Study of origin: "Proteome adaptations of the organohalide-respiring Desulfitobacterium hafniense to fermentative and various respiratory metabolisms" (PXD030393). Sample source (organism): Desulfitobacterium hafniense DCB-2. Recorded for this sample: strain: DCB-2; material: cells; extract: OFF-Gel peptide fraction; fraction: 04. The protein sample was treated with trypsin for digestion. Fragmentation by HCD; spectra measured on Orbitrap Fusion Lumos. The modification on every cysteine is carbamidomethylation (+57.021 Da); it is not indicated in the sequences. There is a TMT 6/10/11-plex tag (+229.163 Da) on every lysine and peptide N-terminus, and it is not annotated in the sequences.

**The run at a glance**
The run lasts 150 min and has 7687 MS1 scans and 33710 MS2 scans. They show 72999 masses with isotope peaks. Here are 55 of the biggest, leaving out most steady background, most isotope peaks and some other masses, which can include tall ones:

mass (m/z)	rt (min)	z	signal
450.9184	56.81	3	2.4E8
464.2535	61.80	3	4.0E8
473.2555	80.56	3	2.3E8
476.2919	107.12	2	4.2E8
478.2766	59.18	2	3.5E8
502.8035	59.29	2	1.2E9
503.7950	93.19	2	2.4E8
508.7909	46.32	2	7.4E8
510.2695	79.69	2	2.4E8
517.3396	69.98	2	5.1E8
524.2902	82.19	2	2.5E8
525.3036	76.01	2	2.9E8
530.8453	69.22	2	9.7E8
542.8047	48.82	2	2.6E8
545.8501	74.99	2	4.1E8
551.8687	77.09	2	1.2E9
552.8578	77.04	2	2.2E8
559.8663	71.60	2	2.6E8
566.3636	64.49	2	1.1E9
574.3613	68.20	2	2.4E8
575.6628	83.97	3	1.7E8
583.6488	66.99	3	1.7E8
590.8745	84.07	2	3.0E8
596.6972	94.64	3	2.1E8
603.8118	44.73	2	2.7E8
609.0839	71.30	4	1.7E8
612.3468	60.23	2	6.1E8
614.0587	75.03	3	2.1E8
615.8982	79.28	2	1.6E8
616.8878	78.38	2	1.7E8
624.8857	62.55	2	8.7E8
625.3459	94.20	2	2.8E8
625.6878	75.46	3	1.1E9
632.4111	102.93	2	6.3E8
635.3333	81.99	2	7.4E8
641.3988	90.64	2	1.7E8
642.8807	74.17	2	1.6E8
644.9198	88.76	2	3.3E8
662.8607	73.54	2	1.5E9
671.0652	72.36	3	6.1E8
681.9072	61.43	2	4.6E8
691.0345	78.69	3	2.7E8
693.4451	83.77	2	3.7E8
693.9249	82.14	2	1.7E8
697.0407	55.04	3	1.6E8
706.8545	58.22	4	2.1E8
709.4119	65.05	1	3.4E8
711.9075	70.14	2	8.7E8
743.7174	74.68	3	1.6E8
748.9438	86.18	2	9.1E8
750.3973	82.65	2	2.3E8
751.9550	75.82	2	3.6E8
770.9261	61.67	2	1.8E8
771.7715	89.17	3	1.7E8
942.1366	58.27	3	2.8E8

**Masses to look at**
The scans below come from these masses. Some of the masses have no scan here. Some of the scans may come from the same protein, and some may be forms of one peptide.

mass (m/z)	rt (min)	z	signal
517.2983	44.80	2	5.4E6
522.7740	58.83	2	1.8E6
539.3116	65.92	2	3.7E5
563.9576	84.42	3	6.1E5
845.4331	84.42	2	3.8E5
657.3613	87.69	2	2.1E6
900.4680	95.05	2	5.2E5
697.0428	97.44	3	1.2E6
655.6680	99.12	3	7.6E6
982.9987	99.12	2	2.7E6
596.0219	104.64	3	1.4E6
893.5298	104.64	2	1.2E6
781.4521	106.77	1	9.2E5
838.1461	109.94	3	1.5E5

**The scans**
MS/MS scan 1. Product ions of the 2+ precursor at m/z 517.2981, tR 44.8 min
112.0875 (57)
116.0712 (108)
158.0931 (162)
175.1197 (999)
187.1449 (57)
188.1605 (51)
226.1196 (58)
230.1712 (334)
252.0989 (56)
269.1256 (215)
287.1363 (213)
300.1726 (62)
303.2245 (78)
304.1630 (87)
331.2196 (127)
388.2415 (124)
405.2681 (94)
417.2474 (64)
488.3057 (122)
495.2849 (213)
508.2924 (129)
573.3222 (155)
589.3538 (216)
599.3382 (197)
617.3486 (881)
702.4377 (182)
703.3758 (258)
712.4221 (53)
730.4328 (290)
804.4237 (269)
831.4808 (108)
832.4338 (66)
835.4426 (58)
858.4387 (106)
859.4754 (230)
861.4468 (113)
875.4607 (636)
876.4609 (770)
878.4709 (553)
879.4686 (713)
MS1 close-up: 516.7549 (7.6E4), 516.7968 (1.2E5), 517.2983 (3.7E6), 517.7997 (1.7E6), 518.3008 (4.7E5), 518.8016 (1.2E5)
Rank 1: TGQTIER, confident
From: ATP-dependent Clp protease proteolytic subunit 2 (clpP2, Q24S49)
Annotation:
* 112.0875 = Imm-R-NH3
* 158.0931 = y1-NH3
* 175.1197 = y1
* 230.1712 = intact tag
* 287.1363 = y2-NH3
* 303.2245 = a1
* 304.1630 = y2
* 331.2196 = b1
* 388.2415 = b2
* 417.2474 = y3
* 488.3057 = a3
* 508.2924 = parent-H2O++
* 589.3538 = a4
* 599.3382 = b4-H2O
* 617.3486 = b4
* 702.4377 = a5
* 703.3758 = y6
* 712.4221 = b5-H2O
* 730.4328 = b5
* 831.4808 = a6
* 859.4754 = b6

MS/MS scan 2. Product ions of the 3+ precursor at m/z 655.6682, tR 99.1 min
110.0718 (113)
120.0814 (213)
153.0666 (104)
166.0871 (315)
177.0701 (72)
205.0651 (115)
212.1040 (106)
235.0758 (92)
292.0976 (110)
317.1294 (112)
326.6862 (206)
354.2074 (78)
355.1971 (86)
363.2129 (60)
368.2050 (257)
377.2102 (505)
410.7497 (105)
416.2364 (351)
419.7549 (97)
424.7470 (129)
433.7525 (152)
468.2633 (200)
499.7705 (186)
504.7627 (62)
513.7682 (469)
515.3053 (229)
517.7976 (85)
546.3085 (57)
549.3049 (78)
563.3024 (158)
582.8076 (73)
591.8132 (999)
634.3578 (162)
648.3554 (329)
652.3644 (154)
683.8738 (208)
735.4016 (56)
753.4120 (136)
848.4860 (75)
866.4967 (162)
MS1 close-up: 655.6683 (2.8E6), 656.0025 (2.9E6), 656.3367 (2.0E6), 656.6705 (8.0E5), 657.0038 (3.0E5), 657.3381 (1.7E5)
Rank 1: ADVHTICVGLAASM(ox)GAF, confident
From: ATP-dependent Clp protease proteolytic subunit 2 (clpP2, Q24S49)
Annotation:
* 110.0718 = Imm-H
* 120.0814 = Imm-F
* 166.0871 = y1
* 177.0701 = internal M(ox)G-CO
* 205.0651 = internal M(ox)G
* 235.0758 = internal SM(ox)
* 292.0976 = internal SM(ox)G
* 317.1294 = internal CVG
* 326.6862 = b4++
* 368.2050 = b5-H2O++
* 377.2102 = b5++
* 416.2364 = b2
* 424.7470 = b6-H2O++
* 433.7525 = b6++
* 504.7627 = b7-H2O++
* 513.7682 = b7++
* 515.3053 = b3
* 563.3024 = b8++
* 582.8076 = b9-H2O++
* 591.8132 = b9++
* 634.3578 = b4-H2O
* 648.3554 = b10++
* 652.3644 = b4
* 683.8738 = b11++
* 735.4016 = b5-H2O
* 753.4120 = b5
* 848.4860 = b6-H2O
* 866.4967 = b6

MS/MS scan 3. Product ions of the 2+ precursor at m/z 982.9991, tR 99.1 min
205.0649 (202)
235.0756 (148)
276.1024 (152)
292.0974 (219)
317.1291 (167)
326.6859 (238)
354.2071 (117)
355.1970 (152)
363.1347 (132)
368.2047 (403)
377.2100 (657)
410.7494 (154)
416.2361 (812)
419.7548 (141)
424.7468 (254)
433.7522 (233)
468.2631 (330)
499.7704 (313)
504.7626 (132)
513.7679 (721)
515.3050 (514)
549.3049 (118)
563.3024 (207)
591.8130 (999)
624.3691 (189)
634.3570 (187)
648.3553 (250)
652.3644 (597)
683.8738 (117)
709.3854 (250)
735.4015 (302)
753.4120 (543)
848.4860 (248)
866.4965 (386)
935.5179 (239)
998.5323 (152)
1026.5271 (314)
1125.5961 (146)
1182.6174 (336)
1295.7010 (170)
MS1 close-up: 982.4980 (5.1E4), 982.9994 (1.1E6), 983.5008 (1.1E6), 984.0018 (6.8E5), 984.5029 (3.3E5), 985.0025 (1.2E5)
The same neutral mass as scan 2, in a different charge state and at about the same time. Recurring here: that scan's b3, b4, b5, b6, b8++, b9++, b10++ and b11++.
Rank 1: ADVHTICVGLAASM(ox)GAF, confident
From: ATP-dependent Clp protease proteolytic subunit 2 (clpP2, Q24S49)
Annotation:
* 205.0649 = internal M(ox)G
* 235.0756 = internal SM(ox)
* 276.1024 = internal M(ox)GA
* 292.0974 = internal SM(ox)G
* 317.1291 = internal CVG
* 363.1347 = internal ASM(ox)G
* 416.2361 = b2
* 515.3050 = b3
* 563.3024 = b8++
* 591.8130 = b9++
* 624.3691 = a4
* 634.3570 = b4-H2O
* 648.3553 = b10++
* 652.3644 = b4
* 683.8738 = b11++
* 735.4015 = b5-H2O
* 753.4120 = b5
* 848.4860 = b6-H2O
* 866.4965 = b6
* 998.5323 = a7
* 1026.5271 = b7
* 1125.5961 = b8
* 1182.6174 = b9
* 1295.7010 = b10

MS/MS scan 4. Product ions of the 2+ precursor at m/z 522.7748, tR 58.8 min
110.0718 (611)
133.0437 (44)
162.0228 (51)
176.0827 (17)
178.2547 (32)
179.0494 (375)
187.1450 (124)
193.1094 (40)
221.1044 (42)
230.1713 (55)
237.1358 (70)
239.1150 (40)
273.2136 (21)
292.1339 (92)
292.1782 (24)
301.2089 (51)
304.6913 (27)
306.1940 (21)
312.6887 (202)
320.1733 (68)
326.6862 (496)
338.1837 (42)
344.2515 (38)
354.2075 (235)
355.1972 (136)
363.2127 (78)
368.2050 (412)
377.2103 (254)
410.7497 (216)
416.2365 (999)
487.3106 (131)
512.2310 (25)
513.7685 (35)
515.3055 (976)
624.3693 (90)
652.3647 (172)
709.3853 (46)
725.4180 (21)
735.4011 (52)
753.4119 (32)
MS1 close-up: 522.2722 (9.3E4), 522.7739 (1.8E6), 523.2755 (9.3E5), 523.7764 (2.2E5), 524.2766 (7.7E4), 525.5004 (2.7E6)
Compared with scan 2, the neutral mass is about 920.45 Da lighter. Shared peaks include that scan's b2, b3, b4, b4++, b5 and b5++.
Rank 1: ADVHTIC, confident
From: ATP-dependent Clp protease proteolytic subunit 2 (clpP2, Q24S49)
Annotation:
* 110.0718 = Imm-H
* 133.0437 = Imm-C(cam)
* 179.0494 = y1
* 221.1044 = internal HT-H2O
* 230.1713 = intact tag
* 237.1358 = internal VH
* 239.1150 = internal HT
* 273.2136 = a1
* 292.1339 = y2
* 301.2089 = b1
* 320.1733 = internal VHT-H2O
* 326.6862 = b4++
* 338.1837 = internal VHT
* 368.2050 = b5-H2O++
* 377.2103 = b5++
* 416.2365 = b2
* 487.3106 = a3
* 512.2310 = y4-H2O
* 513.7685 = parent-H2O++
* 515.3055 = b3
* 624.3693 = a4
* 652.3647 = b4
* 725.4180 = a5
* 735.4011 = b5-H2O
* 753.4119 = b5

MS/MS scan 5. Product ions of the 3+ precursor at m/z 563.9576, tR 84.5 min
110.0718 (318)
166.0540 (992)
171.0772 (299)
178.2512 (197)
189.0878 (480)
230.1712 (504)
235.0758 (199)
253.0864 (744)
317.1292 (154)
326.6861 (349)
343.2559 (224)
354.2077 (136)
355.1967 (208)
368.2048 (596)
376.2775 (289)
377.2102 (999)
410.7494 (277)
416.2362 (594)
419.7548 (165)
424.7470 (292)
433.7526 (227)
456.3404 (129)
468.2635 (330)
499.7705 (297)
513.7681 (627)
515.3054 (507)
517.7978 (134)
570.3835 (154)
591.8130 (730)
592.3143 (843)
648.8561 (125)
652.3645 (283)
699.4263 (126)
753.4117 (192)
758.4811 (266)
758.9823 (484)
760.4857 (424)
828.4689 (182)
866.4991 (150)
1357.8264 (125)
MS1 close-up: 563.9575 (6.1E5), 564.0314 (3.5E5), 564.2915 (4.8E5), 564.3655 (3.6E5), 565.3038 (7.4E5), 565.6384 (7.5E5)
Compared with scan 2, this peptide measures about 275.13 Da lighter. The peaks in common include scan 2's b4, b4++, b5, b5++, b6, b6++, b7++ and b9++.
Rank 1: ADVHTICVGLAASM(ox), confident
From: ATP-dependent Clp protease proteolytic subunit 2 (clpP2, Q24S49)
Annotation:
* 110.0718 = Imm-H
* 166.0540 = y1
* 189.0878 = y2-CH4SO
* 230.1712 = intact tag
* 235.0758 = y2-H2O
* 253.0864 = y2
* 317.1292 = internal CVG
* 326.6861 = b4++
* 368.2048 = b5-H2O++
* 377.2102 = b5++
* 416.2362 = b2
* 424.7470 = b6-H2O++
* 433.7526 = b6++
* 513.7681 = b7++
* 515.3054 = b3
* 591.8130 = b9++
* 592.3143 = b9++ isotope
* 652.3645 = b4
* 753.4117 = b5
* 866.4991 = b6

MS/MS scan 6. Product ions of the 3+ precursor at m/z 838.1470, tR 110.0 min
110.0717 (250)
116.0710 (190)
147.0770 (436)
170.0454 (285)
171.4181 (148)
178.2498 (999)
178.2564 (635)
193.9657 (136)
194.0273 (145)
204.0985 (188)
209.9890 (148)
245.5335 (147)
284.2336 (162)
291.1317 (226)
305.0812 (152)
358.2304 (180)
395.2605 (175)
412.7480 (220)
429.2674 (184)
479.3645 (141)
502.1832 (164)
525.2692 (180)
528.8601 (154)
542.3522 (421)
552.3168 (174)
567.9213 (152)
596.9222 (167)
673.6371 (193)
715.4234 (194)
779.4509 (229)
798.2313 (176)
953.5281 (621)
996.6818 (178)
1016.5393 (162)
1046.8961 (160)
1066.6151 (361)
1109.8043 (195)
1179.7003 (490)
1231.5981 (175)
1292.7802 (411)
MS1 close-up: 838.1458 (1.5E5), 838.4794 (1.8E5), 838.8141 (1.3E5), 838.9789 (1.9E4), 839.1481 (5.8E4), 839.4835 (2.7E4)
Rank 1: QALPNAEILIHQPLIGGGGISGQ, confident
From: ATP-dependent Clp protease proteolytic subunit 2 (clpP2, Q24S49)
Annotation:
* 110.0717 = Imm-H
* 147.0770 = y1
* 204.0985 = y2
* 291.1317 = y3
* 358.2304 = b1
* 429.2674 = b2
* 525.2692 = internal PNAEI
* 542.3522 = b3
* 715.4234 = b11++
* 779.4509 = b12++
* 953.5281 = b7
* 1066.6151 = b8
* 1179.7003 = b9
* 1292.7802 = b10

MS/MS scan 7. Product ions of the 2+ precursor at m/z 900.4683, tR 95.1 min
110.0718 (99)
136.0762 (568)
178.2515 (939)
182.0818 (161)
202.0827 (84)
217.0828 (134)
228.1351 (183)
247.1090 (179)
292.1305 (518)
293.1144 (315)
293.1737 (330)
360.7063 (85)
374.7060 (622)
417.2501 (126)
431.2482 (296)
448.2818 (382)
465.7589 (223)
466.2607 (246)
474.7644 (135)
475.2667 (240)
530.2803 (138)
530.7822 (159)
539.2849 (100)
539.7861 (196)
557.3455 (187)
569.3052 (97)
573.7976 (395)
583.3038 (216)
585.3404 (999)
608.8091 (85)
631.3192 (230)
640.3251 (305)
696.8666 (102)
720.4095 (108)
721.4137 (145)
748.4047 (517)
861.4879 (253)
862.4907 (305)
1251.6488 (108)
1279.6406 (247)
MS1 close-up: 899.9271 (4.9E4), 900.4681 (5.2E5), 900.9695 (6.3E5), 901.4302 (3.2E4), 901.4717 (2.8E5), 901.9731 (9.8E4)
Rank 1: AFHYLSESNIVQY, confident
From: Uroporphyrinogen decarboxylase (URO-D) domain-containing protein (Dhaf_0721, B8FVZ9)
Annotation:
* 110.0718 = Imm-H
* 136.0762 = Imm-Y
* 182.0818 = y1
* 202.0827 = internal SN
* 217.0828 = internal SE
* 228.1351 = internal NI
* 292.1305 = y2-H2O
* 293.1144 = y2-NH3
* 448.2818 = b2
* 465.7589 = b6-H2O++
* 466.2607 = b6-H2O++ isotope
* 474.7644 = b6++
* 530.2803 = b7-H2O++
* 530.7822 = b7-H2O++ isotope
* 539.2849 = b7++
* 557.3455 = a3
* 573.7976 = b8-H2O++
* 585.3404 = b3
* 631.3192 = b9-NH3++
* 720.4095 = a4
* 748.4047 = b4
* 861.4879 = b5

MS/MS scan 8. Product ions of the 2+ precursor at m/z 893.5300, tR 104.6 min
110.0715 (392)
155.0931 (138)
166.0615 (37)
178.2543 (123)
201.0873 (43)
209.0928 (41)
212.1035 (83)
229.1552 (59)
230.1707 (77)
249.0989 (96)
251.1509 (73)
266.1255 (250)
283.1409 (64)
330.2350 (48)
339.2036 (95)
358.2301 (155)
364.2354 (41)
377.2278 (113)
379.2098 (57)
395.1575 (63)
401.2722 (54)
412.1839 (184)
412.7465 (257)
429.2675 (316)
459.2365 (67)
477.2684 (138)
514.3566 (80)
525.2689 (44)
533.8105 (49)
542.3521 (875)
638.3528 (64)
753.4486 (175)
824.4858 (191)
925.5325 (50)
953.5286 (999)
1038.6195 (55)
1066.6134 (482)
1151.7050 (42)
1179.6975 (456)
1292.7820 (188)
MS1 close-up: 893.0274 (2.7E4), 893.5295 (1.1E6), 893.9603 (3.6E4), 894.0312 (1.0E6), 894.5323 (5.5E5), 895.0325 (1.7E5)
Against scan 6, this peptide measures about 726.37 Da lighter. The peaks in common include scan 6's b1, b2, b3, b7, b8, b9 and b10.
Rank 1: QALPNAEILIHQPL, confident
From: ATP-dependent Clp protease proteolytic subunit 2 (clpP2, Q24S49)
Annotation:
* 110.0715 = Imm-H
* 201.0873 = internal AE
* 212.1035 = internal PN
* 229.1552 = y2
* 230.1707 = intact tag
* 251.1509 = internal IH
* 266.1255 = internal HQ
* 283.1409 = internal PNA
* 330.2350 = a1
* 339.2036 = y3-H2O
* 358.2301 = b1
* 364.2354 = internal LIH
* 379.2098 = internal IHQ
* 401.2722 = a2
* 412.1839 = internal PNAE
* 429.2675 = b2
* 514.3566 = a3
* 525.2689 = internal PNAEI
* 542.3521 = b3
* 638.3528 = internal PNAEIL
* 753.4486 = b5
* 824.4858 = b6
* 925.5325 = a7
* 953.5286 = b7
* 1038.6195 = a8
* 1066.6134 = b8
* 1151.7050 = a9
* 1179.6975 = b9
* 1292.7820 = b10

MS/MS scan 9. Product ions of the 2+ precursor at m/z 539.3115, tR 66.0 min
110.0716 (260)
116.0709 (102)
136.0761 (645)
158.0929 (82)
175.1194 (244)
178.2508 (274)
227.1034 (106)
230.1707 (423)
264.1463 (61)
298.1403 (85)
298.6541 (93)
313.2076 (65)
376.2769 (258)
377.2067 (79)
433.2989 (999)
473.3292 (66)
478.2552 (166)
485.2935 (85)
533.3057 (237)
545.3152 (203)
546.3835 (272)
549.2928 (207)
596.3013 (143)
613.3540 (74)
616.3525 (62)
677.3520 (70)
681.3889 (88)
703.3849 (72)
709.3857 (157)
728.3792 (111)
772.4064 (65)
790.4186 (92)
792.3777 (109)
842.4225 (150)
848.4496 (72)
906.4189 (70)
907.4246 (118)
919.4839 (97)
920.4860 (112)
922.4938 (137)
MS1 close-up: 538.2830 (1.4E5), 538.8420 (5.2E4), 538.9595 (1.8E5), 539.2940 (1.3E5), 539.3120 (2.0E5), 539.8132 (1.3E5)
Rank 1: SLDASSLR, likely
From: Flagellar basal body rod protein FlgB (Dhaf_4122, B8FTN9), if the peptide is right
Annotation:
* 158.0929 = y1-NH3
* 175.1194 = y1
* 230.1707 = intact tag
* 533.3057 = y5
* 545.3152 = b3
* 616.3525 = b4
* 703.3849 = b5
* 772.4064 = b6-H2O
* 790.4186 = b6

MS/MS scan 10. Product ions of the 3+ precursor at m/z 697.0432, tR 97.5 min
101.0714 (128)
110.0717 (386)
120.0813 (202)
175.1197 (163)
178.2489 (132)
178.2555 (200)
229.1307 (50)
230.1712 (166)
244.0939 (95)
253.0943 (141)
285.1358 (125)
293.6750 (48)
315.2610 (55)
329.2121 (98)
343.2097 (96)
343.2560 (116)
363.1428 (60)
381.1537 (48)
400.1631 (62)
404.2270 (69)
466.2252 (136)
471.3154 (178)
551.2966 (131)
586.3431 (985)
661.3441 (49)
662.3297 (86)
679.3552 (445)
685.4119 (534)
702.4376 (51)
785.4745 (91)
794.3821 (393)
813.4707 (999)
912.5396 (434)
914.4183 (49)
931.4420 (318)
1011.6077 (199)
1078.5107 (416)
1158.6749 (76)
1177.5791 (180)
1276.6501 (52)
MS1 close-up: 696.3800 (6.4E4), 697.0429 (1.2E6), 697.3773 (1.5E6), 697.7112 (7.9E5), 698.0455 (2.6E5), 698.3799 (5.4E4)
Rank 1: LQDVQVVFHDQFGTAR, confident
From: Polynucleotide adenylyltransferase region (Dhaf_3428, B8FPL4)
Annotation:
* 101.0714 = Imm-Q
* 110.0717 = Imm-H
* 120.0813 = Imm-F
* 175.1197 = y1
* 229.1307 = y2-NH3
* 230.1712 = intact tag
* 244.0939 = internal QD
* 253.0943 = internal HD
* 285.1358 = internal FH
* 315.2610 = a1
* 343.2560 = b1
* 381.1537 = internal HDQ
* 400.1631 = internal FHD
* 404.2270 = y4
* 466.2252 = y8++
* 471.3154 = b2
* 551.2966 = y5
* 586.3431 = b3
* 661.3441 = y6-H2O
* 662.3297 = y6-NH3
* 679.3552 = y6
* 685.4119 = b4
* 785.4745 = a5
* 794.3821 = y7
* 813.4707 = b5
* 912.5396 = b6
* 914.4183 = y8-NH3
* 931.4420 = y8
* 1011.6077 = b7
* 1078.5107 = y9
* 1158.6749 = b8
* 1177.5791 = y10
* 1276.6501 = y11

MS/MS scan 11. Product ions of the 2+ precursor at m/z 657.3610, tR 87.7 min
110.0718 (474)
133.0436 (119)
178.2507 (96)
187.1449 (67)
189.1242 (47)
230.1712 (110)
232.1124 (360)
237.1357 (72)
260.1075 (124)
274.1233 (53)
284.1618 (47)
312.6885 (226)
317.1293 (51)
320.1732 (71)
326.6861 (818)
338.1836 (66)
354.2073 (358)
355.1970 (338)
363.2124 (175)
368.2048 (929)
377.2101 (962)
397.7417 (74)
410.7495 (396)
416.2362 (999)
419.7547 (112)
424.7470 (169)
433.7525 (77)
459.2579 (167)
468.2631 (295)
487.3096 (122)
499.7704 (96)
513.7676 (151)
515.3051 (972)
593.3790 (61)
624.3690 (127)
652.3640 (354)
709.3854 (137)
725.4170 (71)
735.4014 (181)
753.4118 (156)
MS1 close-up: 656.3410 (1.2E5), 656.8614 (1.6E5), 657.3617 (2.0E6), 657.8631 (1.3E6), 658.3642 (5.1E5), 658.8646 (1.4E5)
Relative to scan 4, the neutral mass is about 269.17 Da heavier. Shared peaks include scan 4's b2, b3, b4, b5 and b5++.
Rank 1: ADVHTICVGL, confident
From: ATP-dependent Clp protease proteolytic subunit 2 (clpP2, Q24S49)
Annotation:
* 110.0718 = Imm-H
* 133.0436 = Imm-C(cam)
* 189.1242 = y2
* 230.1712 = intact tag
* 232.1124 = internal CV-CO
* 237.1357 = internal VH
* 260.1075 = internal CV
* 274.1233 = internal IC
* 317.1293 = internal CVG
* 320.1732 = internal VHT-H2O
* 338.1836 = internal VHT
* 368.2048 = b5-H2O++
* 377.2101 = b5++
* 416.2362 = b2
* 424.7470 = b6-H2O++
* 433.7525 = b6++
* 487.3096 = a3
* 513.7676 = b7++
* 515.3051 = b3
* 624.3690 = a4
* 652.3640 = b4
* 725.4170 = a5
* 735.4014 = b5-H2O
* 753.4118 = b5

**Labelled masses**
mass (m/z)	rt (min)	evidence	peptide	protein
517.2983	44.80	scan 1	TGQTIER	clpP2
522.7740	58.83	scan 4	ADVHTIC	clpP2
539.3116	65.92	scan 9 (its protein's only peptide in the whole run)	SLDASSLR (uncertain)	Flagellar basal body rod protein FlgB (B8FTN9), if the peptide is right (rests on one peptide)
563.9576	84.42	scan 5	ADVHTICVGLAASM(ox)	clpP2
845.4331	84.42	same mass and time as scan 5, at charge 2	ADVHTICVGLAASM(ox)	clpP2
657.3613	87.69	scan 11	ADVHTICVGL	clpP2
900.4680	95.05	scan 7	AFHYLSESNIVQY	Uroporphyrinogen decarboxylase (URO-D) domain-containing protein (B8FVZ9)
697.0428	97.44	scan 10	LQDVQVVFHDQFGTAR	Polynucleotide adenylyltransferase region (B8FPL4)
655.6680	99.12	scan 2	ADVHTICVGLAASM(ox)GAF	clpP2
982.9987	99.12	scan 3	ADVHTICVGLAASM(ox)GAF	clpP2
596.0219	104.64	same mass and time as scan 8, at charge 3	QALPNAEILIHQPL	clpP2
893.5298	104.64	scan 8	QALPNAEILIHQPL	clpP2
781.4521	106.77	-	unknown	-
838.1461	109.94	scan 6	QALPNAEILIHQPLIGGGGISGQ	clpP2

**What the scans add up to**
- Scans 1, 2, 3, 4, 5, 6, 8 and 11: 7 peptides of ATP-dependent Clp protease proteolytic subunit 2 (clpP2, Q24S49). These scans cover residues 87-103, 114-136 and 162-168 of its 202 residues.